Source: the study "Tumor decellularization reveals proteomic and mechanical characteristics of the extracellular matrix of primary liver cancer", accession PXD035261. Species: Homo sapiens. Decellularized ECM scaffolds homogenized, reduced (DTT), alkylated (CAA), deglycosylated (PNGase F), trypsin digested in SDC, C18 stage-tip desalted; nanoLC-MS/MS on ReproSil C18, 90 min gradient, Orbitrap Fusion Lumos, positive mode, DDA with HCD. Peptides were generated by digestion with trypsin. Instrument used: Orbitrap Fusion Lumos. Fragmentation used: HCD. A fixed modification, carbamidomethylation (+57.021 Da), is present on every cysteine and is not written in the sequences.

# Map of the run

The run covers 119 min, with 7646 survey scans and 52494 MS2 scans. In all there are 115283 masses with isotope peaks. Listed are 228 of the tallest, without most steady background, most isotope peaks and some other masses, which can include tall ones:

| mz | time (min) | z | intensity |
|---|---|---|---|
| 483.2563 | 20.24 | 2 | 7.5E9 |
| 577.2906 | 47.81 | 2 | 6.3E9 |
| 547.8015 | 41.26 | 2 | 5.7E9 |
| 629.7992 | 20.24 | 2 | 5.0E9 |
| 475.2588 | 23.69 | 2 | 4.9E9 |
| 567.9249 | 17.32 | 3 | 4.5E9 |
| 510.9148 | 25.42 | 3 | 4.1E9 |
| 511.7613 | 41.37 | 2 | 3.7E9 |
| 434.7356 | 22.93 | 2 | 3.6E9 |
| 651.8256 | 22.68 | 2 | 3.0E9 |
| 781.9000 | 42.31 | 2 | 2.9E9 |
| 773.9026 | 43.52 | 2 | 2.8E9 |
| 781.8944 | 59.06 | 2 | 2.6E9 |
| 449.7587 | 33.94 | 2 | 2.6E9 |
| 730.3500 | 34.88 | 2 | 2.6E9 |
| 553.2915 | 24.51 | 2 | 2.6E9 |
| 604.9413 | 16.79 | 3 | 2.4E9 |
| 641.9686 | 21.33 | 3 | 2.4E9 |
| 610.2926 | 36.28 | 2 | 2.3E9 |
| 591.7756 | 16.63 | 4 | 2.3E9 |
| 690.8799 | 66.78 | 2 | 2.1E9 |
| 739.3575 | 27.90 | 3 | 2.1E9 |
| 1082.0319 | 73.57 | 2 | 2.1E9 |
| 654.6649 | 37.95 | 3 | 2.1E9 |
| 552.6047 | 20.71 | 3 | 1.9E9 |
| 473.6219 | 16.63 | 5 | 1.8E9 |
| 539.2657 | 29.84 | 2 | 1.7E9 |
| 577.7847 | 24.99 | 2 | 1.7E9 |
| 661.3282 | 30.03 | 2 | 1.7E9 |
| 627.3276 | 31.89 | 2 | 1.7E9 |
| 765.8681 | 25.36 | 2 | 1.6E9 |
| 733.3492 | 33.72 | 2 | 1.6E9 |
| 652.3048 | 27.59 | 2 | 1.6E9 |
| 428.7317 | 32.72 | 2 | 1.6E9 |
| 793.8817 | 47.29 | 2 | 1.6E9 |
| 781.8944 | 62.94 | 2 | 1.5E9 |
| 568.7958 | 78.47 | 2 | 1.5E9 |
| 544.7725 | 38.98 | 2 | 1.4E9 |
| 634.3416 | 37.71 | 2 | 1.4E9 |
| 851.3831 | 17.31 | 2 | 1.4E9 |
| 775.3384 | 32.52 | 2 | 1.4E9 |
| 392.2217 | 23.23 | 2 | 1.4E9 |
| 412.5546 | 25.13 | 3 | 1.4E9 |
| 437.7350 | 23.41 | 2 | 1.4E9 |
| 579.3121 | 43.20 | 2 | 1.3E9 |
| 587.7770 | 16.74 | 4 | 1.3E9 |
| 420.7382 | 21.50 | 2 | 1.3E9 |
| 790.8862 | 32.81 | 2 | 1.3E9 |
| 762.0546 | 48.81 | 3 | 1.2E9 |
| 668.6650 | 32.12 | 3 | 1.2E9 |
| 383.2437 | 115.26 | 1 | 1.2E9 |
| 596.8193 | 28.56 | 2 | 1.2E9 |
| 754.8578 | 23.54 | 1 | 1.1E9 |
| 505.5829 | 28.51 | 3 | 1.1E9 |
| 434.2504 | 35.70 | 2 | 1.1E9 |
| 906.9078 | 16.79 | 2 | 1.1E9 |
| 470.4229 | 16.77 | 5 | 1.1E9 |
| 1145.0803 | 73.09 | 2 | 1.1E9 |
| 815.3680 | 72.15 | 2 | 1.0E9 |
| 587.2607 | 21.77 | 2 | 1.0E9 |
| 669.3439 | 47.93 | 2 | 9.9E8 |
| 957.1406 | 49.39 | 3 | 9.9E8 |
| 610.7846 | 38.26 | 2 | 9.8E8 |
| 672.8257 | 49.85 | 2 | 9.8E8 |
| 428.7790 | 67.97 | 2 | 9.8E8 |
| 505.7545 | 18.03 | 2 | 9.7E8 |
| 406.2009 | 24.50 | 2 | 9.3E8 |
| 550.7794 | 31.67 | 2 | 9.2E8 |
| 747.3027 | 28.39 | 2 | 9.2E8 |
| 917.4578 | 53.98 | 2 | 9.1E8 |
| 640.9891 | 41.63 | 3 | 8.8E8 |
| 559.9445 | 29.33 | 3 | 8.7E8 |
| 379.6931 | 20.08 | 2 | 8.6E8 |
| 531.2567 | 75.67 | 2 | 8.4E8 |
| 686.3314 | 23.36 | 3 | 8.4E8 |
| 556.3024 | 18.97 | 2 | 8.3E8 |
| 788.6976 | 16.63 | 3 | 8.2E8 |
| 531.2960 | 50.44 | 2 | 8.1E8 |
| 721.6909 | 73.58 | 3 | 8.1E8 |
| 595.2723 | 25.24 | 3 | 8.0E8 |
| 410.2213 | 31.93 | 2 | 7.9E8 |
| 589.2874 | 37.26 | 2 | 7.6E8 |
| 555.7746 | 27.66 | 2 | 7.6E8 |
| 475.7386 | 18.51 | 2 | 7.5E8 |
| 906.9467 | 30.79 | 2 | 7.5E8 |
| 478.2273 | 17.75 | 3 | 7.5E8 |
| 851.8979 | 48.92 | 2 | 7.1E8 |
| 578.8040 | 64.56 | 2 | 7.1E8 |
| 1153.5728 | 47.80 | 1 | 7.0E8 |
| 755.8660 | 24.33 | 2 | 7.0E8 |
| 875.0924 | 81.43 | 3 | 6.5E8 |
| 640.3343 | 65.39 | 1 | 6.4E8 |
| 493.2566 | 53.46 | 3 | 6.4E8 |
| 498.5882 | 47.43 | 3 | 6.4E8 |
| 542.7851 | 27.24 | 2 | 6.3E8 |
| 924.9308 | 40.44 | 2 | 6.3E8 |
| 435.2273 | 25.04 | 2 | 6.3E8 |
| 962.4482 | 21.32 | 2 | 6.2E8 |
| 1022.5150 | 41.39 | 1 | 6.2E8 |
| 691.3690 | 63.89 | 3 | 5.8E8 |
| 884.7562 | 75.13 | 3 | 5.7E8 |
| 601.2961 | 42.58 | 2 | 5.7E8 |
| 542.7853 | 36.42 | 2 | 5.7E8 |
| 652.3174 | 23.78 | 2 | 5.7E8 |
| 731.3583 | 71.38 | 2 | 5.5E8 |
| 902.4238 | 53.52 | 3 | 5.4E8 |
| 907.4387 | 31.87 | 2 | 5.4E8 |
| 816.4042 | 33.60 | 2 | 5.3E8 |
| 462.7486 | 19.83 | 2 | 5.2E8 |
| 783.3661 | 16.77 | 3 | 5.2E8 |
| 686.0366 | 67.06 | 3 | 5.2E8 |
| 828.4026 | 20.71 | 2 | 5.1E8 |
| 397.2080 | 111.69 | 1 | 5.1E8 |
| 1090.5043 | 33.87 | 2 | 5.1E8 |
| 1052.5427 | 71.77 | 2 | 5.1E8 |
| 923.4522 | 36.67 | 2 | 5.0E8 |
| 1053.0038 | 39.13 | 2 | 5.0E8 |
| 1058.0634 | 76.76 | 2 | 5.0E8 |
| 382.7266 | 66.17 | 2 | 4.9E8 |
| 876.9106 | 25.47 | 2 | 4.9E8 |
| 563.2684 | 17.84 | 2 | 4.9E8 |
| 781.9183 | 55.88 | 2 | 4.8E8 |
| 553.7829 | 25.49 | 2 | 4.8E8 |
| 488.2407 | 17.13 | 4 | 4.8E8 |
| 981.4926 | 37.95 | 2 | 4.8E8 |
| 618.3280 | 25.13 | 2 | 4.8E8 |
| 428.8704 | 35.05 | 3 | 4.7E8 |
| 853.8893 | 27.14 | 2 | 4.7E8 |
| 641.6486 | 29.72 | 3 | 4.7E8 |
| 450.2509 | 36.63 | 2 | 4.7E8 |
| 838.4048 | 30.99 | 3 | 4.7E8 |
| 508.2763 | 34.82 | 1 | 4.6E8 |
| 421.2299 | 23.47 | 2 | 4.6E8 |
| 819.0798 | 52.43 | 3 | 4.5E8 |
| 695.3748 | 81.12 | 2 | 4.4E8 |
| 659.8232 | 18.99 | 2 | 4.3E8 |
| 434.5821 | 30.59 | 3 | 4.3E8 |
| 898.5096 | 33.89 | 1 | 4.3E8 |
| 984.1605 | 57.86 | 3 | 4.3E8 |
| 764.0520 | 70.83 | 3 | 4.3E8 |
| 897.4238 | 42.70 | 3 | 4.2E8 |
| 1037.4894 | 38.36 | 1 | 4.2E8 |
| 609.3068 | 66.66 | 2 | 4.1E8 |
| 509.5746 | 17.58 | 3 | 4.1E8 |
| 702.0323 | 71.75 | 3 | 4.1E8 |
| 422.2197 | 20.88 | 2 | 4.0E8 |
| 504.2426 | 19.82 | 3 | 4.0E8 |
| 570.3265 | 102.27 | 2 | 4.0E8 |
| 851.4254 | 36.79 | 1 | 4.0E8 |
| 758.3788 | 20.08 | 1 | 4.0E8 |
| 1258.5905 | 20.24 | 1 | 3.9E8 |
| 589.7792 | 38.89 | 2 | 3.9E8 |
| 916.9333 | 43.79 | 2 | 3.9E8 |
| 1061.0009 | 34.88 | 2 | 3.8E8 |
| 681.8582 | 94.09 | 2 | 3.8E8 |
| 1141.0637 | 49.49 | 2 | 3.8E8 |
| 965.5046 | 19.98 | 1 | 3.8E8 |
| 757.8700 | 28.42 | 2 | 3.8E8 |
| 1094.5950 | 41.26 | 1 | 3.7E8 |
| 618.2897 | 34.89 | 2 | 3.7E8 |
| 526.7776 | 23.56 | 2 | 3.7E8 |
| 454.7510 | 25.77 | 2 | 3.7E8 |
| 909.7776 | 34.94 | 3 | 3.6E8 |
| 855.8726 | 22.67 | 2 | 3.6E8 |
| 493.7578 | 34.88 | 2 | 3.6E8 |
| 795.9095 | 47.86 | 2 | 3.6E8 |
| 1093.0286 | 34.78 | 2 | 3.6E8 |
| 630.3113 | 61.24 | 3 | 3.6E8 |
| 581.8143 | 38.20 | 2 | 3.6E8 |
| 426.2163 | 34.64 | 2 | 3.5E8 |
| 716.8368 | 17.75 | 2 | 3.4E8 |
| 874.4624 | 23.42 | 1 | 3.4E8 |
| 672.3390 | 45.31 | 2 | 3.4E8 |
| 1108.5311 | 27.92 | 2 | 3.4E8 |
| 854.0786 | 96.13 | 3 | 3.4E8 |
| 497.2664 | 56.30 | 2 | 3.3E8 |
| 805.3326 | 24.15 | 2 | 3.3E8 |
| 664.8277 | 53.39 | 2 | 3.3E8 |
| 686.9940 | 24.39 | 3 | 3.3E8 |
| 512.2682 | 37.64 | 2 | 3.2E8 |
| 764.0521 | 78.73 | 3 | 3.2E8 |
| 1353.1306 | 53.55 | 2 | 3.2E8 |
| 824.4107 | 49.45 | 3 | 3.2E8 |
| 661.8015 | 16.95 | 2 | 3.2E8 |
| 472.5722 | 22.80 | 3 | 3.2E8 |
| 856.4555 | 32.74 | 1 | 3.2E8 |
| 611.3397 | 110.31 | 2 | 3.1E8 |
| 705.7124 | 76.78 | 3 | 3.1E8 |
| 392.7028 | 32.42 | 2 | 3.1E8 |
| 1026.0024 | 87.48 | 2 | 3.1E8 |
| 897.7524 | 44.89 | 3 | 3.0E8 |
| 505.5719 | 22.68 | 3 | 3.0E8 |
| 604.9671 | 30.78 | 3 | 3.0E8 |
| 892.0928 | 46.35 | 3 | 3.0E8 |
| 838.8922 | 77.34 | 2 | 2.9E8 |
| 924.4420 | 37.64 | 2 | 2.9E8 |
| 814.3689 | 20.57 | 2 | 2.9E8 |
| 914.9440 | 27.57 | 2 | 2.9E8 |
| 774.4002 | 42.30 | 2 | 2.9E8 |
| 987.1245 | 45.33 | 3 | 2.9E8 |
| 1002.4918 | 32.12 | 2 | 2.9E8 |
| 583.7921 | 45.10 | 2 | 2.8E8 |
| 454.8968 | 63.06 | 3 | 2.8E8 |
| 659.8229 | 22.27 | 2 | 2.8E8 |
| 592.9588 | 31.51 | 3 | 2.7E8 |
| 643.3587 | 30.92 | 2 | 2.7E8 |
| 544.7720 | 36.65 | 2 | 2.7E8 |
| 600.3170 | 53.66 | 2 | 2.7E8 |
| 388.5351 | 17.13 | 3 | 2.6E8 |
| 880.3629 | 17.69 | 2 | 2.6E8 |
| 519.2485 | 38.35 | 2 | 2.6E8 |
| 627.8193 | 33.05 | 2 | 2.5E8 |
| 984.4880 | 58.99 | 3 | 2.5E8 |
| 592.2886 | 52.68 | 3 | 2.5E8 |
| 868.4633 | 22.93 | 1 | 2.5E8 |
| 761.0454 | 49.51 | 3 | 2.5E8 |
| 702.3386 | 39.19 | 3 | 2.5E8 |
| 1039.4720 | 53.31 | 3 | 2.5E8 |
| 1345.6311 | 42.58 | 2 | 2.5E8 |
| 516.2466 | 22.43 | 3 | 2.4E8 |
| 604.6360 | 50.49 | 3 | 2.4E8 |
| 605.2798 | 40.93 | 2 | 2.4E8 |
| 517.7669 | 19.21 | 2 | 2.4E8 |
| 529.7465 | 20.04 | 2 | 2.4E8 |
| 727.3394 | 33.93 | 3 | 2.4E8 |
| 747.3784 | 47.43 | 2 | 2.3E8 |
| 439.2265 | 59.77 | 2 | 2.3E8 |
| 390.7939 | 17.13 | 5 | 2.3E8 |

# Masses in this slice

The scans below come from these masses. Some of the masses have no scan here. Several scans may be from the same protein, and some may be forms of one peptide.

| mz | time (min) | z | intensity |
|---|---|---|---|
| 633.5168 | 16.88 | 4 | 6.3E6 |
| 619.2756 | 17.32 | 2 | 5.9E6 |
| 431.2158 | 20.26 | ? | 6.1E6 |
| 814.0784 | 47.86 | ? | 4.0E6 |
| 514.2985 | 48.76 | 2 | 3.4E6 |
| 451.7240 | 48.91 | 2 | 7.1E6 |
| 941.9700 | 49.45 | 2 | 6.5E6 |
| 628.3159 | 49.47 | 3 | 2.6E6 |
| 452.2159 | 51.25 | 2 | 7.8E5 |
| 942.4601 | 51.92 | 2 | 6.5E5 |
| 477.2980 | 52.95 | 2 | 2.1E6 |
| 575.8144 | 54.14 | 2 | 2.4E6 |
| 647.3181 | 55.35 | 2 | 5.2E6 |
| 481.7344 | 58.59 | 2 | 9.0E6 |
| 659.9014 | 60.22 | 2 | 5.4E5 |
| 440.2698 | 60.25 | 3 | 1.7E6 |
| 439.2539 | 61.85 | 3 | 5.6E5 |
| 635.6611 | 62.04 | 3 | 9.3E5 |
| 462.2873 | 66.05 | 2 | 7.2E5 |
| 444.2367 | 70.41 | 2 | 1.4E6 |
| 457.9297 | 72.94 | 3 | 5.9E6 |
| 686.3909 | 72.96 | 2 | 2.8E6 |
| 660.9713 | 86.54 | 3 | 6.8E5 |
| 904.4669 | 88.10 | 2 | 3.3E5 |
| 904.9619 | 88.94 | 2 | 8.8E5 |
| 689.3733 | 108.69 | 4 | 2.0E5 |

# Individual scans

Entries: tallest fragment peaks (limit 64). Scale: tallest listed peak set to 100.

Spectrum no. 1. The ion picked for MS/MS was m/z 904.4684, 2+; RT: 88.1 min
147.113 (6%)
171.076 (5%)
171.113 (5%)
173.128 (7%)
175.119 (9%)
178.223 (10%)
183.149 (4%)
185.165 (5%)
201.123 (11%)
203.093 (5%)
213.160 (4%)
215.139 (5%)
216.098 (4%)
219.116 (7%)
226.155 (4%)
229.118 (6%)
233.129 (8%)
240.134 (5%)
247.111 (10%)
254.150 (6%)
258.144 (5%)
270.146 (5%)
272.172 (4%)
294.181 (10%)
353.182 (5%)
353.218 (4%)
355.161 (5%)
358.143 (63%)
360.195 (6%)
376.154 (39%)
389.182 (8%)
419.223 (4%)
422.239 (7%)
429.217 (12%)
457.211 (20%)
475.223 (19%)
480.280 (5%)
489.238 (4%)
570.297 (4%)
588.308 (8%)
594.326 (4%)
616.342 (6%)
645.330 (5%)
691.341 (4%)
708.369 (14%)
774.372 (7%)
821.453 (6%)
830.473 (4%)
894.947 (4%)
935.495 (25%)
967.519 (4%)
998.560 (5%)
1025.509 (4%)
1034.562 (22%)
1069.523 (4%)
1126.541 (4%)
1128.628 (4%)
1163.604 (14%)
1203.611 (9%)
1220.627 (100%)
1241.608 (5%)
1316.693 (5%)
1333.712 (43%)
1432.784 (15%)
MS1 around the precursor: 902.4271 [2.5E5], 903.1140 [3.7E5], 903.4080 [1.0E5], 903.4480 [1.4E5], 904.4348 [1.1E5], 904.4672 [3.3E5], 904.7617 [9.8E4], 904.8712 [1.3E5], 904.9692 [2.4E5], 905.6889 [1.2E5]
Peptide call: EVM(+15.99)VLGEVNINNSVFK
Confidence: 99%
From: Beta-nerve growth factor (NGF, P01138)
Explained peaks: 1220.627 [y11+], 358.143 [b3-H2O+], 1333.712 [y12+], 376.154 [b3+], 935.495 [y8+], 1034.562 [y9+], 457.211 [b4-H2O+], 475.223 [b4+], 1432.784 [y13+], 708.369 [y6+], 1163.604 [y10+], 201.123 [a2+], 294.181 [y2+], 247.111 [internal-VM(+15.99)], 1203.611 [y11-NH3+], 588.308 [b5+], 774.372 [b7+], 219.116 [internal-VM(+15.99)-CO], 229.118 [b2+], 821.453 [y7+], 147.113 [y1+], 360.195 [internal-M(+15.99)VL], 185.165 [internal-VL-CO], 1316.693 [y12-NH3+], 480.280 [y4+], 645.330 [b6+], 171.113 [internal-LG], 594.326 [y5+], 570.297 [b5-H2O+], 691.341 [y6-NH3+], 213.160 [internal-VL]

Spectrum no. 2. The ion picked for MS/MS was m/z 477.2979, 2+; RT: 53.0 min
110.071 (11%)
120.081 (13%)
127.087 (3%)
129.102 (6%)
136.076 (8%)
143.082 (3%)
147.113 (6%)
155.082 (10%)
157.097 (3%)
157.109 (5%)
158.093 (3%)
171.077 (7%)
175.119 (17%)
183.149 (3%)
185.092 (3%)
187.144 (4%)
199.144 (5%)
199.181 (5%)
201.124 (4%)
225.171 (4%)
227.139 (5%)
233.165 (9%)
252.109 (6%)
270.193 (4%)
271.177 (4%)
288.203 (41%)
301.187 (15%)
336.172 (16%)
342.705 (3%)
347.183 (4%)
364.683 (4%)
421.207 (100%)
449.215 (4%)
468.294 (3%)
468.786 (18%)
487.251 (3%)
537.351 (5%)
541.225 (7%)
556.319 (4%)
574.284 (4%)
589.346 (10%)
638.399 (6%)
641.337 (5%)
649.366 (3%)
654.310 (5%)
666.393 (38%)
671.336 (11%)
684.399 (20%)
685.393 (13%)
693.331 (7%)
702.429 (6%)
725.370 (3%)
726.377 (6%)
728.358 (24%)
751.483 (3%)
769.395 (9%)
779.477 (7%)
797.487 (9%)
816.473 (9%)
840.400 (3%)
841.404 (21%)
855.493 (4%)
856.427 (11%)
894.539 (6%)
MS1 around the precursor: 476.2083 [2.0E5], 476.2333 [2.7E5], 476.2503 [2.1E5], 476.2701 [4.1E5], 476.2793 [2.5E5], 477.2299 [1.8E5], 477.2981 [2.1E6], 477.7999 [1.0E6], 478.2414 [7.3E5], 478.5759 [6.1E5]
Peptide call: RLPGLQ(+0.98)LR
Confidence: 99%
From: Galactose-3-O-sulfotransferase 4 (GAL3ST4, Q96RP7)
Explained peaks: 288.203 [y2+], 666.393 [b6+], 684.399 [y6+], 468.786 [prec-NH3++], 175.119 [y1+], 797.487 [y7+], 779.477 [b7+], 638.399 [a6+], 157.109 [y1-H2O+], 537.351 [b5+], 270.193 [b2+], 271.177 [y2-NH3+], 342.705 [y6++], 158.093 [y1-NH3+], 468.294 [prec-H2O++], 751.483 [a7+], 649.366 [b6-NH3+]

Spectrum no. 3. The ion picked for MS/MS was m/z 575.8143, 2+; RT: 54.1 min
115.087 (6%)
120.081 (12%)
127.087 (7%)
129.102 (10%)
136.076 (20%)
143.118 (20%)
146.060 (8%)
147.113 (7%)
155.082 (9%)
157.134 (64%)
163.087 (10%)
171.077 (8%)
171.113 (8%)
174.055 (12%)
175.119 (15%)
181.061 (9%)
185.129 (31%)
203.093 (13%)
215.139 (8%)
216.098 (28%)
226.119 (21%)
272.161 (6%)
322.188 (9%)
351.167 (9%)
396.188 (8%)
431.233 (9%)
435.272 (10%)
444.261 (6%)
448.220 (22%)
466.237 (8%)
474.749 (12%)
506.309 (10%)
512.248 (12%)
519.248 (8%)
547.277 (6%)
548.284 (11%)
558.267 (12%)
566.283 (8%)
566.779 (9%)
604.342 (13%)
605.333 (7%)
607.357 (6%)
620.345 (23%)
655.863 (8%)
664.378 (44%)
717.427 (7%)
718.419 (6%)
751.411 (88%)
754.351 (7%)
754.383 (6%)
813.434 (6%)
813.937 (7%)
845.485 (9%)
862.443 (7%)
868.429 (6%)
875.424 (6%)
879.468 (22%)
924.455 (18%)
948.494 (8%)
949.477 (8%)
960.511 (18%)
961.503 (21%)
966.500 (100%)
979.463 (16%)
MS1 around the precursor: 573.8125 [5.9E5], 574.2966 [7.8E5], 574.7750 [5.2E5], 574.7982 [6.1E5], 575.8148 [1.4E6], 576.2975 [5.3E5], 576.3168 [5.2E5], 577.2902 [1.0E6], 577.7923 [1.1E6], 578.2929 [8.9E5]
Peptide call: AISQSGTALFR
Confidence: 99%
From: Carboxylesterase 4A (CES4A, Q5XG92)
Explained peaks: 966.500 [y9+], 751.411 [y7+], 157.134 [a2+], 664.378 [y6+], 185.129 [b2+], 216.098 [internal-SQ], 879.468 [y8+], 175.119 [y1+], 120.081 [imm F], 474.749 [y9-H2O++], 506.309 [y4+], 435.272 [y3+], 431.233 [y8-H2O++], 322.188 [y2+], 948.494 [y9-H2O+], 949.477 [y9-NH3+], 862.443 [y8-NH3+], 272.161 [b3+], 607.357 [y5+]

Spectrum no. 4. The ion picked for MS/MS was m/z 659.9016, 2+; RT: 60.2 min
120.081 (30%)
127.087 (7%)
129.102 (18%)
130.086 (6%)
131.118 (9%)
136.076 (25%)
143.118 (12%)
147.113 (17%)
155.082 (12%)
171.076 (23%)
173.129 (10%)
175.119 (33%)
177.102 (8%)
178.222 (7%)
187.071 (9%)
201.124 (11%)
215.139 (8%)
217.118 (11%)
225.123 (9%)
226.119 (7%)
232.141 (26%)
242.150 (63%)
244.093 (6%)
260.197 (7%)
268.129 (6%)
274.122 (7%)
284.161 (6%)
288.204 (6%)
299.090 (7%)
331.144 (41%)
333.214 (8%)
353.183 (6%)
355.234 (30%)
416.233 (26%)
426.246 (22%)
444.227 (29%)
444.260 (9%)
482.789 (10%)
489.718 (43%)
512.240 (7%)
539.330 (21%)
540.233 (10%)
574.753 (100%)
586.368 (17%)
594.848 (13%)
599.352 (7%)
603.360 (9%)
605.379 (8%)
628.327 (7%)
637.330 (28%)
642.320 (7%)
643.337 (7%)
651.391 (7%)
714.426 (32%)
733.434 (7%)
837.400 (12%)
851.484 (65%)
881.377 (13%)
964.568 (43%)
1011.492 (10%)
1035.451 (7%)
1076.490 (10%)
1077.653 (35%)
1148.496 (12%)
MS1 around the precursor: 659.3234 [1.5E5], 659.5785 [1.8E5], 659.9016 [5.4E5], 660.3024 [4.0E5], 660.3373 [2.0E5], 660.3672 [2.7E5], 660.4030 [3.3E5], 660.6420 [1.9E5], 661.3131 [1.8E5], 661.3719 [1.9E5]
Peptide call: LQILHQGQLLR
Confidence: 99%
From: Chordin (CHRD, Q9H2X0)
Explained peaks: 851.484 [y7+], 242.150 [b2+], 964.568 [y8+], 1077.653 [y9+], 175.119 [y1+], 714.426 [y6+], 355.234 [b3+], 426.246 [y7++], 539.330 [y9++], 586.368 [y5+], 594.848 [y10-NH3++], 482.789 [y8++], 603.360 [y10++], 225.123 [b2-NH3+], 605.379 [b5+], 733.434 [b6+], 651.391 [prec-NH3++], 288.204 [y2+]

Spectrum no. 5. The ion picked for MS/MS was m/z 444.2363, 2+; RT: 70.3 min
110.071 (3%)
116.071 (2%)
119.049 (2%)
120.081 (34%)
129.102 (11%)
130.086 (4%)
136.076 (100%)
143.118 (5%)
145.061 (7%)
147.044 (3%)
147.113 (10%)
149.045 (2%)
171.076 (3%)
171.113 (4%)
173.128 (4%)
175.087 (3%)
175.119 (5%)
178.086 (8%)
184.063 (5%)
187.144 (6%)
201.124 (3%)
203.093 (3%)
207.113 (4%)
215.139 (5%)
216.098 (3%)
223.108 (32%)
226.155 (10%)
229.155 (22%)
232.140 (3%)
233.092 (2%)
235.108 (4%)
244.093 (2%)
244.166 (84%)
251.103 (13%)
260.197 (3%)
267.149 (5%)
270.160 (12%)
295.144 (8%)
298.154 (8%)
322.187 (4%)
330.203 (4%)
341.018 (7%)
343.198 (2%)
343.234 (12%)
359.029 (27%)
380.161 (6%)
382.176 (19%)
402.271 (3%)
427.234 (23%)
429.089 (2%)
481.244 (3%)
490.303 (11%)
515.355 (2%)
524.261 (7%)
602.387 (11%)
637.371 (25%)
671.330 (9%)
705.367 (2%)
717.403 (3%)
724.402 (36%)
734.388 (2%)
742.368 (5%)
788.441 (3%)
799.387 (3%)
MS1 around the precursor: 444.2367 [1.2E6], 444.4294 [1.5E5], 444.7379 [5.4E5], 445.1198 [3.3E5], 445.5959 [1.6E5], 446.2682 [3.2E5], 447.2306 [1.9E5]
Peptide call: YSFFVPK
Confidence: 99%
From: A disintegrin and metalloproteinase with thrombospondin motifs 5 (ADAMTS5, Q9UNA0)
Explained peaks: 136.076 [imm Y], 244.166 [y2+], 724.402 [y6+], 120.081 [imm F], 223.108 [a2+], 637.371 [y5+], 382.176 [internal-SFF], 251.103 [b2+], 343.234 [y3+], 490.303 [y4+], 129.102 [y1-H2O+], 147.113 [y1+], 226.155 [y2-H2O+], 295.144 [internal-FF], 380.161 [b3-H2O+], 267.149 [internal-FF-CO], 235.108 [internal-SF], 130.086 [y1-NH3+], 207.113 [internal-SF-CO], 481.244 [internal-SFFV], 233.092 [b2-H2O+]

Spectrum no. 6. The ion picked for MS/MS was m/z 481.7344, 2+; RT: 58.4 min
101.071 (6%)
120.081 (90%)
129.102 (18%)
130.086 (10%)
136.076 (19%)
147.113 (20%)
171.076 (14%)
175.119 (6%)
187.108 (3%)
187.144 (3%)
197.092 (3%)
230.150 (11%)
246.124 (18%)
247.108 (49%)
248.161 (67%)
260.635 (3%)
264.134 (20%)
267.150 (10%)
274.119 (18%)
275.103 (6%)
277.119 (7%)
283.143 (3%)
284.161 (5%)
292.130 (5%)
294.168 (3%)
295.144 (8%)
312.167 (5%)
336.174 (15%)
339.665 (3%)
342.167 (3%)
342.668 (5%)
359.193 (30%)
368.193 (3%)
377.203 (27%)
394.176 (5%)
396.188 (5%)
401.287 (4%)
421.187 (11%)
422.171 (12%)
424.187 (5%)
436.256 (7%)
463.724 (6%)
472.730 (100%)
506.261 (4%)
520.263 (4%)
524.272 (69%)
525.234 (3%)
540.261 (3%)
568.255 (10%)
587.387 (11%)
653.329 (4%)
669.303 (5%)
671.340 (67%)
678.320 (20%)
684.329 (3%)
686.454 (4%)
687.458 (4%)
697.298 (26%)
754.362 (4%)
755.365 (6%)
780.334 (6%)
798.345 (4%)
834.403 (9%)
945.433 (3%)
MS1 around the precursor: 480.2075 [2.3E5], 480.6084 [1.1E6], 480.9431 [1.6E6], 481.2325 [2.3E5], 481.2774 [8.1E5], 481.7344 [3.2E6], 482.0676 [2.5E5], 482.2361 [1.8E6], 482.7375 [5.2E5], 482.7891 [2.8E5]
Peptide call: QYFFETK
Confidence: 99%
From: Beta-nerve growth factor (NGF, P01138)
Explained peaks: 472.730 [prec-H2O++], 120.081 [imm F], 524.272 [y4+], 671.340 [y5+], 248.161 [y2+], 359.193 [y3-H2O+], 377.203 [y3+], 697.298 [b5-H2O+], 264.134 [a2+], 147.113 [y1+], 136.076 [imm Y], 274.119 [b2-H2O+], 129.102 [y1-H2O+], 336.174 [y5++], 422.171 [b3-NH3+], 421.187 [b3-H2O+], 230.150 [y2-H2O+], 130.086 [y1-NH3+], 267.150 [internal-FF-CO], 568.255 [b4-H2O+], 834.403 [y6+], 295.144 [internal-FF], 277.119 [internal-FE], 275.103 [b2-NH3+], 101.071 [a1+], 424.187 [internal-FFE], 292.130 [b2+], 653.329 [y5-H2O+], 506.261 [y4-H2O+], 798.345 [b6-H2O+], 525.234 [internal-FFET]

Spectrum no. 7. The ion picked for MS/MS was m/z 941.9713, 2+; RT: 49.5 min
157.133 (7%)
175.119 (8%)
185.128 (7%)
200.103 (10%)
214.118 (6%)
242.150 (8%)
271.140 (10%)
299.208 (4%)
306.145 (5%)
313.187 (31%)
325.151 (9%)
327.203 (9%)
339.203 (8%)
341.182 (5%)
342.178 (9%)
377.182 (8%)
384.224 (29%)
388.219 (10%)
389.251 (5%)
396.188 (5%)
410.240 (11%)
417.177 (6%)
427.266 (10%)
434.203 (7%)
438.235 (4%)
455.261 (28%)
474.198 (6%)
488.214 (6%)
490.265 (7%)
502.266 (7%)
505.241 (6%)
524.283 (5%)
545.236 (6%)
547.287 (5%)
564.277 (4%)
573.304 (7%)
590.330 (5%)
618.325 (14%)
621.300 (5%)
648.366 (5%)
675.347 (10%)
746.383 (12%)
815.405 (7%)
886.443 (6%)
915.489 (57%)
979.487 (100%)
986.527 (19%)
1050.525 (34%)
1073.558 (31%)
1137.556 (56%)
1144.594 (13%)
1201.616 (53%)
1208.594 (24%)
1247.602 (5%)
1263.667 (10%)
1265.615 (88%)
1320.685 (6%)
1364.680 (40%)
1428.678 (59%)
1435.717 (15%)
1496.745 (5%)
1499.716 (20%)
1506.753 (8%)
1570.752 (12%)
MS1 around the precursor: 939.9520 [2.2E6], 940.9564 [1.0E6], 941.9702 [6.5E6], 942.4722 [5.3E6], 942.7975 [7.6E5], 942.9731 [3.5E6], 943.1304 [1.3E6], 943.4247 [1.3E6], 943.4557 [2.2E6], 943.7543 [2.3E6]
Peptide call: ALQAAYGASAPSM(+15.99)TSATLR
Confidence: 99%
From: Aldo-keto reductase family 7 member A3 (AKR7A3, O95154)
Explained peaks: 979.487 [y9+], 1265.615 [y13+], 1428.678 [y14+], 915.489 [y9-CH4SO+], 1137.556 [y11+], 1201.616 [y13-CH4SO+], 1364.680 [y14-CH4SO+], 1050.525 [y10+], 1073.558 [y11-CH4SO+], 313.187 [b3+], 384.224 [b4+], 455.261 [b5+], 1208.594 [y12+], 1499.716 [y15+], 986.527 [y10-CH4SO+], 1435.717 [y15-CH4SO+], 618.325 [b6+], 1144.594 [y12-CH4SO+], 746.383 [b8+], 1570.752 [y16+], 271.140 [internal-QAA], 427.266 [a5+], 675.347 [b7+], 200.103 [internal-QA], 242.150 [internal-LQ], 1506.753 [y16-CH4SO+], 175.119 [y1+], 185.128 [b2+], 815.405 [b9-H2O+], 434.203 [internal-QAAY], 157.133 [a2+], 886.443 [b10-H2O+], 590.330 [a6+], 306.145 [internal-AAY], 1247.602 [y13-H2O+], 389.251 [y3+], 648.366 [y6+], 438.235 [b5-NH3+]

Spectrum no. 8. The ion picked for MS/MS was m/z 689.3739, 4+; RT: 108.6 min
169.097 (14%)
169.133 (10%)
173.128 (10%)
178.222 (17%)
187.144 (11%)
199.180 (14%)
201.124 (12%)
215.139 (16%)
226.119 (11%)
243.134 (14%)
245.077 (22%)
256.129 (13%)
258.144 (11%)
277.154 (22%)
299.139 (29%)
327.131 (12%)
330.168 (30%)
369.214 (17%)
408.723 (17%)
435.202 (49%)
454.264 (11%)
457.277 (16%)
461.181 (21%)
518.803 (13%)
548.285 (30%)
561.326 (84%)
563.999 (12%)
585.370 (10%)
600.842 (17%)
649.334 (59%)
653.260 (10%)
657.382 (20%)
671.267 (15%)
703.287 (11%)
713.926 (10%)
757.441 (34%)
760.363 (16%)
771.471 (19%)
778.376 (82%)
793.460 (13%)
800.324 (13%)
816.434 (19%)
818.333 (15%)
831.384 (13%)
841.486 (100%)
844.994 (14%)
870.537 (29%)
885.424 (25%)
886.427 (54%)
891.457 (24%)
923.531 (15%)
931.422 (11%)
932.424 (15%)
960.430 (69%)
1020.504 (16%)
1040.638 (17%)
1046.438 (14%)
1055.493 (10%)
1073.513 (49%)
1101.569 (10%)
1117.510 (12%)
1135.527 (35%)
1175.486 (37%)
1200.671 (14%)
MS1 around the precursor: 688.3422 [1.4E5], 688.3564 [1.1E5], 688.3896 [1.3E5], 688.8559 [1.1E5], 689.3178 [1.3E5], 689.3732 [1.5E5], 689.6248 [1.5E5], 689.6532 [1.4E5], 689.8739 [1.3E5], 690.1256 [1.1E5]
Peptide call: KEPVFN(+0.98)DELPASILCGIVSVKPNVK
Confidence: 95%
From: Flavin-containing monooxygenase 3 (FMO3, P31513)
Explained peaks: 841.486 [y16++], 561.326 [y16+++], 960.430 [b8+], 886.427 [b16++], 1073.513 [b9+], 757.441 [y14++], 870.537 [y8+], 245.077 [internal-DE], 657.382 [y12++], 771.471 [y7+], 600.842 [y11++], 1040.638 [y10+], 369.214 [internal-LPAS], 457.277 [y4+], 215.139 [internal-EL-CO], 243.134 [internal-EL], 169.097 [b3-H2O++], 1200.671 [y11+], 831.384 [b7+], 256.129 [internal-PAS], 201.124 [internal-SI], 258.144 [b2+], 703.287 [internal-PVFN(+0.98)DE], 454.264 [b4+], 713.926 [y13++], 1055.493 [b9-H2O+], 585.370 [y5+], 173.128 [internal-SI-CO]

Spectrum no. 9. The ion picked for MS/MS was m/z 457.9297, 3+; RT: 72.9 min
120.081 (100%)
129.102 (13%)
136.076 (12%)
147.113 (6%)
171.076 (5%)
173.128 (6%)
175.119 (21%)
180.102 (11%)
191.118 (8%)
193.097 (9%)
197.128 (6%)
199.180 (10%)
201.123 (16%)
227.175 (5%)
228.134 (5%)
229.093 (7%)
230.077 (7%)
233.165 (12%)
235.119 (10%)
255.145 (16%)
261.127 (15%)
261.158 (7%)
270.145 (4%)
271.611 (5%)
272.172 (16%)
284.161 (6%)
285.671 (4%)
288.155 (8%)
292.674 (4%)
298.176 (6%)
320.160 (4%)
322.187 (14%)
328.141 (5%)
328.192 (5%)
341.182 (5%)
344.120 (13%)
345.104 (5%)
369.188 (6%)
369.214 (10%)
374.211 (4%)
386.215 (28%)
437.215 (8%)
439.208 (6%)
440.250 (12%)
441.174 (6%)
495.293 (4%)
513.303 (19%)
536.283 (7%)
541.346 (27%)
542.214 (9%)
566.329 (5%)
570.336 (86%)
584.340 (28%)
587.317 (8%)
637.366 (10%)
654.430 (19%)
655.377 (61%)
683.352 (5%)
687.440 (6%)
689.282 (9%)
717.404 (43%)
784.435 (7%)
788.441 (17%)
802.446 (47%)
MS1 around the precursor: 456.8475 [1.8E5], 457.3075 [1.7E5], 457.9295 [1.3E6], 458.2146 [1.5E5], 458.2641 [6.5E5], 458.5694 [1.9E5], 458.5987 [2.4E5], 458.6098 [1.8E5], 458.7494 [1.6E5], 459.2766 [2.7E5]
Peptide call: KSPSLAAFLANPR
Confidence: 99%
From: Galactose-3-O-sulfotransferase 4 (GAL3ST4, Q96RP7)
Explained peaks: 120.081 [imm F], 570.336 [y5+], 655.377 [b7+], 802.446 [b8+], 717.404 [y6+], 584.340 [b6+], 386.215 [y3+], 175.119 [y1+], 513.303 [b5+], 788.441 [y7+], 255.145 [y2-NH3+], 272.172 [y2+], 201.123 [internal-SL], 233.165 [internal-FL-CO], 440.250 [internal-PSLAA], 637.366 [b7-H2O+], 369.214 [internal-PSLA], 587.317 [internal-PSLAAF], 261.158 [internal-FL], 784.435 [b8-H2O+], 173.128 [internal-SL-CO], 369.188 [y3-NH3+], 284.161 [b6-NH3++], 298.176 [internal-PSL], 328.192 [b7++], 566.329 [b6-H2O+], 292.674 [b6++], 285.671 [y5++], 495.293 [b5-H2O+]

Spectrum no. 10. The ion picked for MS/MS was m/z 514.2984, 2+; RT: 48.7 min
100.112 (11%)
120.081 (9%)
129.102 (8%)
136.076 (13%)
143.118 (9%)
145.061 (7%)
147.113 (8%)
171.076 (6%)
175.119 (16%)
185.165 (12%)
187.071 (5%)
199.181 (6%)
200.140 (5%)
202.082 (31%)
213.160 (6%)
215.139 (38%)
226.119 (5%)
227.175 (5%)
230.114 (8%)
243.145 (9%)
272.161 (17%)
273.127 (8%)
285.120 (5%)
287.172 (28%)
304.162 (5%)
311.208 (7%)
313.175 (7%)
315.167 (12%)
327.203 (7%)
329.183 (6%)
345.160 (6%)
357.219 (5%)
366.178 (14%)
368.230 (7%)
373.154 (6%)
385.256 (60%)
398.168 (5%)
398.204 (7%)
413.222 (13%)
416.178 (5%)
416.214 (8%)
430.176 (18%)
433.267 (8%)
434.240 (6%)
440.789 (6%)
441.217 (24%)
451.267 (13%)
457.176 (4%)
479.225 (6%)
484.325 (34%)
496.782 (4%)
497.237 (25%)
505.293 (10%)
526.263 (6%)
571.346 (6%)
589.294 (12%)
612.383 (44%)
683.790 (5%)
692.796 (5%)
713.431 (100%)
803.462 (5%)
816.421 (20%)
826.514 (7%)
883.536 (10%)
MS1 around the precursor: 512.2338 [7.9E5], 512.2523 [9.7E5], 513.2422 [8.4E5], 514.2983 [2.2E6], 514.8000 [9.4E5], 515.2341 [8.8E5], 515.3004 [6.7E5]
Peptide call: SGGLTQVPLR
Confidence: 99%
From: Chordin (CHRD, Q9H2X0)
Explained peaks: 713.431 [y6+], 385.256 [y3+], 612.383 [y5+], 215.139 [internal-LT], 484.325 [y4+], 202.082 [b3+], 287.172 [a4+], 272.161 [internal-GLT], 175.119 [y1+], 315.167 [b4+], 883.536 [y8+], 505.293 [prec-H2O++], 230.114 [internal-TQ], 433.267 [y8-H2O++], 416.214 [b5+], 826.514 [y7+], 368.230 [y3-NH3+], 145.061 [b2+], 398.204 [b5-H2O+], 329.183 [internal-TQV], 526.263 [b6-H2O+], 357.219 [y6++]

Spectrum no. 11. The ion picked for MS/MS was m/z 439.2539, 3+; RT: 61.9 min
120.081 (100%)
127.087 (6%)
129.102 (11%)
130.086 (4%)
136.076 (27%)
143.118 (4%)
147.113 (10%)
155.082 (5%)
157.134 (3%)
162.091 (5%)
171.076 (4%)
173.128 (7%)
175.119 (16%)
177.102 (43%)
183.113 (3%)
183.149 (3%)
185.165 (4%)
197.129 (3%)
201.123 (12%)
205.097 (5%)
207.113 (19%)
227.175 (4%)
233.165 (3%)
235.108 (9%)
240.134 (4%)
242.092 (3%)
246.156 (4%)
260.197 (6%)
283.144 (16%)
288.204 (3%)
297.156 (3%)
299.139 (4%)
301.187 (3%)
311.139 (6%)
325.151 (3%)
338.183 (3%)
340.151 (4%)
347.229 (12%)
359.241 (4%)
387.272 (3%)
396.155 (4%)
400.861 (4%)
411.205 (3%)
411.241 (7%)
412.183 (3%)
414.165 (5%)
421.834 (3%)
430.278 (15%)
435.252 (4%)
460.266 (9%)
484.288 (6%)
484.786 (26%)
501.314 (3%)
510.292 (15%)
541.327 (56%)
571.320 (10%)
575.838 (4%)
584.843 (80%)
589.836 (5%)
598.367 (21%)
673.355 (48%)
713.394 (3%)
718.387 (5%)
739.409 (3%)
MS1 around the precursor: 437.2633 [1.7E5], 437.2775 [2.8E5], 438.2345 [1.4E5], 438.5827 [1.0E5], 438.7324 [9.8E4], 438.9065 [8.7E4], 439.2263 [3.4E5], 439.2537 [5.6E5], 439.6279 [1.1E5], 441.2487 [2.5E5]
Peptide call: FSIVRDPAALAR
Confidence: 99%
From: Galactose-3-O-sulfotransferase 4 (GAL3ST4, Q96RP7)
Explained peaks: 120.081 [imm F], 584.843 [y11++], 541.327 [y10++], 484.786 [y9++], 598.367 [y6+], 207.113 [a2+], 175.119 [y1+], 430.278 [y4+], 201.123 [internal-SI], 571.320 [b11++], 235.108 [b2+], 173.128 [internal-SI-CO], 484.288 [y5-NH3+], 718.387 [b6+], 359.241 [y3+], 435.252 [y8++], 246.156 [y2+], 240.134 [internal-PAA], 575.838 [y11-H2O++], 501.314 [y5+], 183.113 [internal-SI-H2O], 713.394 [y7+]

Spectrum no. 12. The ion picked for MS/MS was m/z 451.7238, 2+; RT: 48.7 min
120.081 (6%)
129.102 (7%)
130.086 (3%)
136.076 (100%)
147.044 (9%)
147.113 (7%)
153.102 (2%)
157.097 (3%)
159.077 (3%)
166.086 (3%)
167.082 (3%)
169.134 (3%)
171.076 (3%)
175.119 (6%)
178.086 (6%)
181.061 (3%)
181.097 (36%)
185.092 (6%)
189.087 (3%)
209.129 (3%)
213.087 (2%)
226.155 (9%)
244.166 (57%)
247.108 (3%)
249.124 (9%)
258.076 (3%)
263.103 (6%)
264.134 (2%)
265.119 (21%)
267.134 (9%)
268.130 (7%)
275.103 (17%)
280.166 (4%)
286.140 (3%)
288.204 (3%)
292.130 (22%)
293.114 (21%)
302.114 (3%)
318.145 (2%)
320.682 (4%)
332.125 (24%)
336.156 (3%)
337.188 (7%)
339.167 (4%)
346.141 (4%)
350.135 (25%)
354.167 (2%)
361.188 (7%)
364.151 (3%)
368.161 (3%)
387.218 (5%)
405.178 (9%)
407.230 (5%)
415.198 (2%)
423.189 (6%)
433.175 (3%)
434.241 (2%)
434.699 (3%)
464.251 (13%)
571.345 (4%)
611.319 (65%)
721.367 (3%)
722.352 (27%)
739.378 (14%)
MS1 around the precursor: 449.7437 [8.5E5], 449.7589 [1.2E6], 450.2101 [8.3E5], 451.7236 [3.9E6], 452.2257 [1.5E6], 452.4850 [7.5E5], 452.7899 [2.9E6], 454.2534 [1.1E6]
Peptide call: YQFGYPK
Confidence: 99%
From: Galactose-3-O-sulfotransferase 4 (GAL3ST4, Q96RP7)
Explained peaks: 136.076 [imm Y], 611.319 [y5+], 244.166 [y2+], 722.352 [y6-NH3+], 292.130 [b2+], 275.103 [b2-NH3+], 739.378 [y6+], 464.251 [y4+], 226.155 [y2-H2O+], 147.113 [y1+], 129.102 [y1-H2O+], 120.081 [imm F], 407.230 [y3+], 130.086 [y1-NH3+], 368.161 [internal-FGY], 318.145 [internal-GYP], 264.134 [a2+]

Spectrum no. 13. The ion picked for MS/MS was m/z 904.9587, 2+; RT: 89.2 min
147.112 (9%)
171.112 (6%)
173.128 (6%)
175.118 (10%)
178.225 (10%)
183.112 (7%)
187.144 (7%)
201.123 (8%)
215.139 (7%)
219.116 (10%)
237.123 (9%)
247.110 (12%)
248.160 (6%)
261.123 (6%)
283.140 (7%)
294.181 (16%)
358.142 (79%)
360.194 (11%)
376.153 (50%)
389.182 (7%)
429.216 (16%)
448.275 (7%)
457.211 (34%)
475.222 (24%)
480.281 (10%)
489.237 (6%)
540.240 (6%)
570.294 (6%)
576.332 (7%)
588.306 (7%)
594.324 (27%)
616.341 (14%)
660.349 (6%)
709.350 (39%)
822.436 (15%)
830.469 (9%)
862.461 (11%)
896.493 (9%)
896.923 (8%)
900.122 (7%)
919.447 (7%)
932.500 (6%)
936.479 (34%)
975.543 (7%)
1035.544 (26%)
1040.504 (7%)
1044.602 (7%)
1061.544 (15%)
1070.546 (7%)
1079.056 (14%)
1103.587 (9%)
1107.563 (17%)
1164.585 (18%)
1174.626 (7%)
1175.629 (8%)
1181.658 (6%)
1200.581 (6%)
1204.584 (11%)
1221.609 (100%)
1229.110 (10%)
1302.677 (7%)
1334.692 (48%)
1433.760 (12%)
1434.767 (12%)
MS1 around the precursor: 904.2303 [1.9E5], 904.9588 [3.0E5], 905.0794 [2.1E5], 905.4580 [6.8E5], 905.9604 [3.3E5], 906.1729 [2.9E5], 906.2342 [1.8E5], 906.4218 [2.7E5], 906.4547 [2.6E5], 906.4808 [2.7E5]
Against scan 1, this peptide measures about 0.98 Da heavier. Recurring here: scan 1's b3+, b4+, b5+, y1+, y2+, y4+ and y5+. Moved by the same mass: that scan's y6+ to 709.350, y7+ to 822.436, y8+ to 936.479, y9+ to 1035.544, y10+ to 1164.585.
Peptide call: EVM(+15.99)VLGEVNIN(+0.98)NSVFK
Confidence: 95%
From: Beta-nerve growth factor (NGF, P01138)
Explained peaks: 1221.609 [y11+], 358.142 [b3-H2O+], 376.153 [b3+], 1334.692 [y12+], 709.350 [y6+], 936.479 [y8+], 457.211 [b4-H2O+], 594.324 [y5+], 1035.544 [y9+], 475.222 [b4+], 1164.585 [y10+], 294.181 [y2+], 822.436 [y7+], 1434.767 [y13+ isotope], 247.110 [internal-VM(+15.99)], 1433.760 [y13+], 1204.584 [y11-NH3+], 360.194 [internal-M(+15.99)VL], 480.281 [y4+], 219.116 [internal-VM(+15.99)-CO], 147.112 [y1+], 201.123 [a2+], 588.306 [b5+], 919.447 [y8-NH3+], 171.112 [internal-LG], 570.294 [b5-H2O+]

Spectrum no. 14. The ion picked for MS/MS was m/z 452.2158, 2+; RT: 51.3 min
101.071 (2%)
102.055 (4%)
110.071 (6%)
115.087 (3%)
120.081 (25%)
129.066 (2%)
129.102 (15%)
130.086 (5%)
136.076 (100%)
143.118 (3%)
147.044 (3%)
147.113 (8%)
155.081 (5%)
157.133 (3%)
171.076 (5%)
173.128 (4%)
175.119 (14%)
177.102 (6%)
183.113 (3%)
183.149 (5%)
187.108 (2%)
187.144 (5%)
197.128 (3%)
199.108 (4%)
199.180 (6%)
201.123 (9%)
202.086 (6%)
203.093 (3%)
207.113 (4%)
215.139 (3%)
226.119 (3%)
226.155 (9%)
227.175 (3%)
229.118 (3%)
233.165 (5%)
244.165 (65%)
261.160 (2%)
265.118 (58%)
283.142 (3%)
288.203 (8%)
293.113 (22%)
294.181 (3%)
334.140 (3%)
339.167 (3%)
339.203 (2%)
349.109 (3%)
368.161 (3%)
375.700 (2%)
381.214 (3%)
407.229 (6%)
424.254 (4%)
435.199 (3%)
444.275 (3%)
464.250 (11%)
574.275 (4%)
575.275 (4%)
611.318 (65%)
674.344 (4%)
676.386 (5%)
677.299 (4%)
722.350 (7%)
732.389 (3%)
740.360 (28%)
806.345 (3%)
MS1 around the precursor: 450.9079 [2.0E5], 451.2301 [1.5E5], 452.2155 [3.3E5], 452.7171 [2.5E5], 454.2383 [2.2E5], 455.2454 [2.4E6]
Against scan 12, the neutral mass is about 0.98 Da heavier. The peaks in common include scan 12's y1+, y2+, y3+, y4+ and y5+. Shifted by that mass: that scan's b2+ to 293.113, y6+ to 740.360.
Peptide call: YQ(+0.98)FGYPK
Confidence: 99%
From: Galactose-3-O-sulfotransferase 4 (GAL3ST4, Q96RP7)
Explained peaks: 136.076 [imm Y], 611.318 [y5+], 244.165 [y2+], 265.118 [a2+], 740.360 [y6+], 120.081 [imm F], 293.113 [b2+], 129.102 [y1-H2O+], 464.250 [y4+], 226.155 [y2-H2O+], 147.113 [y1+], 407.229 [y3+], 130.086 [y1-NH3+], 368.161 [internal-FGY], 334.140 [internal-Q(+0.98)FG]

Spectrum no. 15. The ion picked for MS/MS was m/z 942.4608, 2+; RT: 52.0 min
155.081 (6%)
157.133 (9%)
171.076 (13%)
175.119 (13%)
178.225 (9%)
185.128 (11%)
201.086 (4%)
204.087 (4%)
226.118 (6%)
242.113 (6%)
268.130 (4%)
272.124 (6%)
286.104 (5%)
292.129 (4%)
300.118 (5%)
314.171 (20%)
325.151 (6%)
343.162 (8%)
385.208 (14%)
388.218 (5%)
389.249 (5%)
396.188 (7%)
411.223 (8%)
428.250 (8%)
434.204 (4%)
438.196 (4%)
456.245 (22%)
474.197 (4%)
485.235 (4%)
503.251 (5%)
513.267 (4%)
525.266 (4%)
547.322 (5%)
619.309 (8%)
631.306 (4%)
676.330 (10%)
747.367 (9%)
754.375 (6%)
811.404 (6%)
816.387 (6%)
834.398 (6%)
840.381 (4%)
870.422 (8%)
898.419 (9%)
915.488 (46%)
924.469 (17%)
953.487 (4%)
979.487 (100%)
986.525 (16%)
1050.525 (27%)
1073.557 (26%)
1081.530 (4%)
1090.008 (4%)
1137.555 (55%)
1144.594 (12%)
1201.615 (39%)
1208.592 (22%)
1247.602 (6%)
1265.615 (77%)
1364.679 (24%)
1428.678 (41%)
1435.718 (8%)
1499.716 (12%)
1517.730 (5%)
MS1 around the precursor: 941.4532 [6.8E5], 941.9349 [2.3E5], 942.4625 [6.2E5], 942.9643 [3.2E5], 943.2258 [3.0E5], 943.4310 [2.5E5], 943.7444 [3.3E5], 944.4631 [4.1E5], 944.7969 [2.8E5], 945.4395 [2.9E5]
Compared with scan 7, this peptide measures about 0.98 Da heavier. Recurring here: that scan's y3+, y9+, y10+, y11+, y12+, y13+, y14+ and y15+. Moved by the same mass: scan 7's b3+ to 314.171, b4+ to 385.208, b5+ to 456.245, b6+ to 619.309, b7+ to 676.330.
Peptide call: ALQ(+0.98)AAYGASAPSM(+15.99)TSATLR
Confidence: 75%
Not ruled out: ALQ(+0.98)AAYGASAP(+15.99)SMTSATLR - 25%
Too few site-determining ions to place the modification firmly.
From: Aldo-keto reductase family 7 member A3 (AKR7A3, O95154)
Explained peaks, assuming the first: 979.487 [y9+], 1265.615 [y13+], 1137.555 [y11+], 915.488 [y9-CH4SO+], 1428.678 [y14+], 1201.615 [y13-CH4SO+], 1050.525 [y10+], 1073.557 [y11-CH4SO+], 1364.679 [y14-CH4SO+], 1208.592 [y12+], 456.245 [b5+], 314.171 [b3+], 986.525 [y10-CH4SO+], 385.208 [b4+], 175.119 [y1+], 1499.716 [y15+], 1144.594 [y12-CH4SO+], 185.128 [b2+], 676.330 [b7+], 157.133 [a2+], 747.367 [b8+], 428.250 [a5+], 1435.718 [y15-CH4SO+], 619.309 [b6+], 343.162 [internal-SAPS], 816.387 [b9-H2O+], 272.124 [internal-Q(+0.98)AA], 1247.602 [y13-H2O+], 834.398 [b9+], 389.249 [y3+], 547.322 [y5+], 201.086 [internal-Q(+0.98)A], 292.129 [internal-AYG]

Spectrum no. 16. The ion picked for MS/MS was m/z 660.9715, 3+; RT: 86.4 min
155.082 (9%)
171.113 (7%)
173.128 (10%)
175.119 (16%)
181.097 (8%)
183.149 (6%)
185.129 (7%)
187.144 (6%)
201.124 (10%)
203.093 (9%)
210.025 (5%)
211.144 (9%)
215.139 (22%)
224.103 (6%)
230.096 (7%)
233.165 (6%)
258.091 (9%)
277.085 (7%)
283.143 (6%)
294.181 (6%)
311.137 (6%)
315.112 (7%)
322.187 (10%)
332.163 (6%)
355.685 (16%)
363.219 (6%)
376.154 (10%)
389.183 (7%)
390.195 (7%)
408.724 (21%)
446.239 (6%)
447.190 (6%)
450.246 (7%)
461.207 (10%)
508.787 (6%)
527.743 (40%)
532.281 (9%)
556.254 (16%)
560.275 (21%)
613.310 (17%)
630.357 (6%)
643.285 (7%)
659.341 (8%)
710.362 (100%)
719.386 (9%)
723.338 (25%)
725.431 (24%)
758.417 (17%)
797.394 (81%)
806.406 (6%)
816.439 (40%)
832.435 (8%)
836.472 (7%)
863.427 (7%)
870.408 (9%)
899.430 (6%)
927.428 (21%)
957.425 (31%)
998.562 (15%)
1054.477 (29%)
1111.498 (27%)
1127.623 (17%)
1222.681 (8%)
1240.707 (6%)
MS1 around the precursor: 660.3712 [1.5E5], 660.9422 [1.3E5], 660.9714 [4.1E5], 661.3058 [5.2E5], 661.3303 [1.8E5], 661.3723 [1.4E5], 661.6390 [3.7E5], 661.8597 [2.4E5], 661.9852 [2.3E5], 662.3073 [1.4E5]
Peptide call: LAM(+15.99)EVYFGPCSPYQFR
Confidence: 99%
From: Flavin-containing monooxygenase 3 (FMO3, P31513)
Explained peaks: 710.362 [y5+], 797.394 [y6+], 527.743 [y8++], 957.425 [y7+], 1054.477 [y8+], 1111.498 [y9+], 723.338 [b6+], 560.275 [b5+], 927.428 [b8+], 613.310 [y4+], 355.685 [y5++], 175.119 [y1+], 556.254 [y9++], 376.154 [internal-M(+15.99)EV], 461.207 [b4+], 322.187 [y2+], 258.091 [internal-PC], 155.082 [internal-GP], 532.281 [a5+], 870.408 [b7+], 659.341 [b6-CH4SO+], 315.112 [internal-GPC], 450.246 [y3+], 185.129 [b2+], 277.085 [internal-M(+15.99)E], 863.427 [b8-CH4SO+], 389.183 [internal-PYQ], 390.195 [y6-H2O++], 230.096 [internal-PC-CO], 283.143 [internal-YF-CO], 311.137 [internal-YF], 332.163 [b3+], 447.190 [internal-AM(+15.99)EV], 899.430 [a8+], 806.406 [b7-CH4SO+]

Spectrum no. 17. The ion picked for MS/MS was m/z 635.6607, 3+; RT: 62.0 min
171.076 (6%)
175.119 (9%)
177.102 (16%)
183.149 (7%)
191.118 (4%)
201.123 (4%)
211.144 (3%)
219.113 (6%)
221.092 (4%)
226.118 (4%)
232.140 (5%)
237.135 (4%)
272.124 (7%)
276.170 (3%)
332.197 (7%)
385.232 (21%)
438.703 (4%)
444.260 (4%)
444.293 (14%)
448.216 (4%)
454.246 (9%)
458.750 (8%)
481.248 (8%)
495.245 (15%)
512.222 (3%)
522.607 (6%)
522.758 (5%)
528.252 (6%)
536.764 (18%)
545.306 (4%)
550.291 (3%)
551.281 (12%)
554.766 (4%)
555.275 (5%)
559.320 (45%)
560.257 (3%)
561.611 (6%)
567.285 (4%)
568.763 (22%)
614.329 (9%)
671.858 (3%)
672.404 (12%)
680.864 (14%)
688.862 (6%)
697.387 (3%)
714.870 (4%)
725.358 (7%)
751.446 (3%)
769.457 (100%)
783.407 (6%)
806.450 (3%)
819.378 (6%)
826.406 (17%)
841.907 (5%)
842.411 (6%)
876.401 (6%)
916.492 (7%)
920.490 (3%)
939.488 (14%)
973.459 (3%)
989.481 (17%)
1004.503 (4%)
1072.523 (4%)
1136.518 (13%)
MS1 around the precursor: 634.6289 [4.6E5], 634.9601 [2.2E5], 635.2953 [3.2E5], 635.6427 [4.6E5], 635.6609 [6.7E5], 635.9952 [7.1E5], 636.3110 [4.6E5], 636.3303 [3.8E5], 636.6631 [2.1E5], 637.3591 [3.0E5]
Peptide call: FKHENYGLM(+15.99)PLN(+0.98)GVLR
Confidence: 99%
From: Flavin-containing monooxygenase 3 (FMO3, P31513)
Explained peaks: 769.457 [y7+], 559.320 [y5+], 568.763 [b9++], 385.232 [y7++], 989.481 [b8+], 495.245 [b8++], 444.293 [y4+], 1136.518 [b9+], 672.404 [y6+], 614.329 [prec-CH4SO+++], 175.119 [y1+], 458.750 [y8++], 183.149 [internal-PL-CO], 916.492 [y8+], 272.124 [internal-N(+0.98)GV], 876.401 [b7+], 819.378 [b6+], 448.216 [internal-NYGL], 221.092 [internal-YG], 1072.523 [b9-CH4SO+], 438.703 [b7++], 276.170 [b2+], 211.144 [internal-PL]

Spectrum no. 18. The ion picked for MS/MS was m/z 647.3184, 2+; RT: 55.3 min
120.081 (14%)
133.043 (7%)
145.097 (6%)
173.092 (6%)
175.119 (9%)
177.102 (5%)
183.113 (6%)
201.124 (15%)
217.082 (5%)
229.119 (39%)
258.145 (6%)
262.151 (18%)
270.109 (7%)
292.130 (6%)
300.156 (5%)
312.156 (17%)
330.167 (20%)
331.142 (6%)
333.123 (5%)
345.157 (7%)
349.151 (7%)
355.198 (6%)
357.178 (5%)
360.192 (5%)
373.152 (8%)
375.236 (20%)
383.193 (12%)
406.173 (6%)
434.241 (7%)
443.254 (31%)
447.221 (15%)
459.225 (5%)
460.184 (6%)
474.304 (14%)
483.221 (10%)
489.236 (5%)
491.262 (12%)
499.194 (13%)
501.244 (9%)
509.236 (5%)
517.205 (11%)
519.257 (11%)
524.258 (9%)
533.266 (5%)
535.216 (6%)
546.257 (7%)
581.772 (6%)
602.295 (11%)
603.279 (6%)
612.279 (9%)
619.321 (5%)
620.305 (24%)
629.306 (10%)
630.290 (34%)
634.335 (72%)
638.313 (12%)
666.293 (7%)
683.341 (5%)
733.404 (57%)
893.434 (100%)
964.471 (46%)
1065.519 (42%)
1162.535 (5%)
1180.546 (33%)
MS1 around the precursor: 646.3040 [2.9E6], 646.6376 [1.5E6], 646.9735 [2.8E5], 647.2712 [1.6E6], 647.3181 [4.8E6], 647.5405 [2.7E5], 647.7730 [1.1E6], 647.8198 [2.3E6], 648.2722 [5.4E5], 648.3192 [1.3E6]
Peptide call: IDTACVCVLSR
Confidence: 99%
From: Beta-nerve growth factor (NGF, P01138)
Explained peaks: 893.434 [y7+], 634.335 [y5+], 733.404 [y6+], 964.471 [y8+], 1065.519 [y9+], 229.119 [b2+], 1180.546 [y10+], 375.236 [y3+], 330.167 [b3+], 262.151 [y2+], 312.156 [b3-H2O+], 201.124 [a2+], 447.221 [y7++], 474.304 [y4+], 383.193 [b4-H2O+], 638.313 [prec-H2O++], 175.119 [y1+], 524.258 [y9-H2O++], 133.043 [imm C(cam)], 145.097 [internal-TA-CO], 581.772 [y10-H2O++], 173.092 [internal-TA], 331.142 [internal-ACV], 333.123 [internal-TAC], 217.082 [internal-DT], 1162.535 [y10-H2O+], 533.266 [y9++]

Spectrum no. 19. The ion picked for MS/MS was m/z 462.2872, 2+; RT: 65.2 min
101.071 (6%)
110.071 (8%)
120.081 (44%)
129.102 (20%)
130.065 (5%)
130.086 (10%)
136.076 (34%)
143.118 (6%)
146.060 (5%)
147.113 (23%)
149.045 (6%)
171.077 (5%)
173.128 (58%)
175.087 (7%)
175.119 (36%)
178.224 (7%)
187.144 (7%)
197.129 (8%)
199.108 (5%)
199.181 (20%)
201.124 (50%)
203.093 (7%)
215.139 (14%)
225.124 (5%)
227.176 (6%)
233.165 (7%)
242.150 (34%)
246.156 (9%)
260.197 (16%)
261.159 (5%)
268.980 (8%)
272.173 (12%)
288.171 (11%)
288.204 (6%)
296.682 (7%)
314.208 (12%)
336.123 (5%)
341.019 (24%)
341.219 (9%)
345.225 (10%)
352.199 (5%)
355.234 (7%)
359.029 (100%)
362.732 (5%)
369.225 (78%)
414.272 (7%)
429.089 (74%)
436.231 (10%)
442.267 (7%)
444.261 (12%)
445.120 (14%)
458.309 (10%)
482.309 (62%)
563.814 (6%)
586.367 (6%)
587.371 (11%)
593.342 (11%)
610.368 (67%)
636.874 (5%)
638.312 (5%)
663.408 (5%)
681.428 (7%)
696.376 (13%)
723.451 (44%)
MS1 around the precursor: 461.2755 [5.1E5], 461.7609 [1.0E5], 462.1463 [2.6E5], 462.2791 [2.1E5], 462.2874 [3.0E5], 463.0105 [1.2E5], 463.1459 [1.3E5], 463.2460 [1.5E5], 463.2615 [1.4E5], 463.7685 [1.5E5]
Peptide call: SLLQLPPR
Confidence: 70%
Explained peaks: 369.225 [y3+], 610.368 [y5+], 482.309 [y4+], 173.128 [a2+], 201.124 [b2+], 723.451 [y6+], 175.119 [y1+], 272.173 [y2+], 314.208 [b3+], 593.342 [y5-NH3+], 414.272 [a4+], 442.267 [b4+], 355.234 [internal-LLQ], 101.071 [imm Q], 352.199 [y3-NH3+]

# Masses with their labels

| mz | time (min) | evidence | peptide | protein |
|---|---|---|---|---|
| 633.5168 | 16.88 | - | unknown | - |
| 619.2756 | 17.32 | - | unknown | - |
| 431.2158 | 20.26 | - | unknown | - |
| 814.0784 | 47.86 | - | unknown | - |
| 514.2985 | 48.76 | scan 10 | SGGLTQVPLR | CHRD |
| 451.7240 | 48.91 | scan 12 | YQFGYPK | GAL3ST4 |
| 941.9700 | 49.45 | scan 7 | ALQAAYGASAPSM(+15.99)TSATLR | AKR7A3 |
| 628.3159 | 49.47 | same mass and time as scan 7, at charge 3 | ALQAAYGASAPSM(+15.99)TSATLR | AKR7A3 |
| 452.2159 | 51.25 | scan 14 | YQ(+0.98)FGYPK | GAL3ST4 |
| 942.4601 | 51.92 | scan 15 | ALQ(+0.98)AAYGASAPSM(+15.99)TSATLR (site uncertain) | AKR7A3 |
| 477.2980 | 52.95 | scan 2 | RLPGLQ(+0.98)LR | GAL3ST4 |
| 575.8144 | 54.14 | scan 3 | AISQSGTALFR | CES4A |
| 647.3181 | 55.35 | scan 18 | IDTACVCVLSR | NGF |
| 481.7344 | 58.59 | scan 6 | QYFFETK | NGF |
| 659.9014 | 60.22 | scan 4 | LQILHQGQLLR | CHRD |
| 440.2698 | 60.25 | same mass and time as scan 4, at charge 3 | LQILHQGQLLR | CHRD |
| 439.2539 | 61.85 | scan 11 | FSIVRDPAALAR | GAL3ST4 |
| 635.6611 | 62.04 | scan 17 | FKHENYGLM(+15.99)PLN(+0.98)GVLR | FMO3 |
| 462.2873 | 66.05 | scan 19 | SLLQLPPR (uncertain) | - |
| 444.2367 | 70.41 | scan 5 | YSFFVPK | ADAMTS5 |
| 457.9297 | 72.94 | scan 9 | KSPSLAAFLANPR | GAL3ST4 |
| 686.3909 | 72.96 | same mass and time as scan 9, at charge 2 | KSPSLAAFLANPR | GAL3ST4 |
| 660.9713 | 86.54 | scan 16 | LAM(+15.99)EVYFGPCSPYQFR | FMO3 |
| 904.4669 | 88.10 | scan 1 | EVM(+15.99)VLGEVNINNSVFK | NGF |
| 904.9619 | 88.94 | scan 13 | EVM(+15.99)VLGEVNIN(+0.98)NSVFK | NGF |
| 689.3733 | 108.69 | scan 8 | KEPVFN(+0.98)DELPASILCGIVSVKPNVK | FMO3 |

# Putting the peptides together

- Scans 1, 6, 13 and 18: 3 peptides of Beta-nerve growth factor (NGF, P01138). These scans cover residues 156-178 and 225-235 of its 241 residues.
- Scans 2, 9, 11, 12 and 14: 4 peptides of Galactose-3-O-sulfotransferase 4 (GAL3ST4, Q96RP7). These scans cover residues 42-49, 103-109, 155-166 and 181-193 of its 486 residues.
- Scans 4 and 10: 2 peptides of Chordin (CHRD, Q9H2X0). These scans cover residues 326-346 of its 955 residues.
- Scans 8, 16 and 17: 3 peptides of Flavin-containing monooxygenase 3 (FMO3, P31513). These scans cover residues 264-304 and 457-472 of its 532 residues.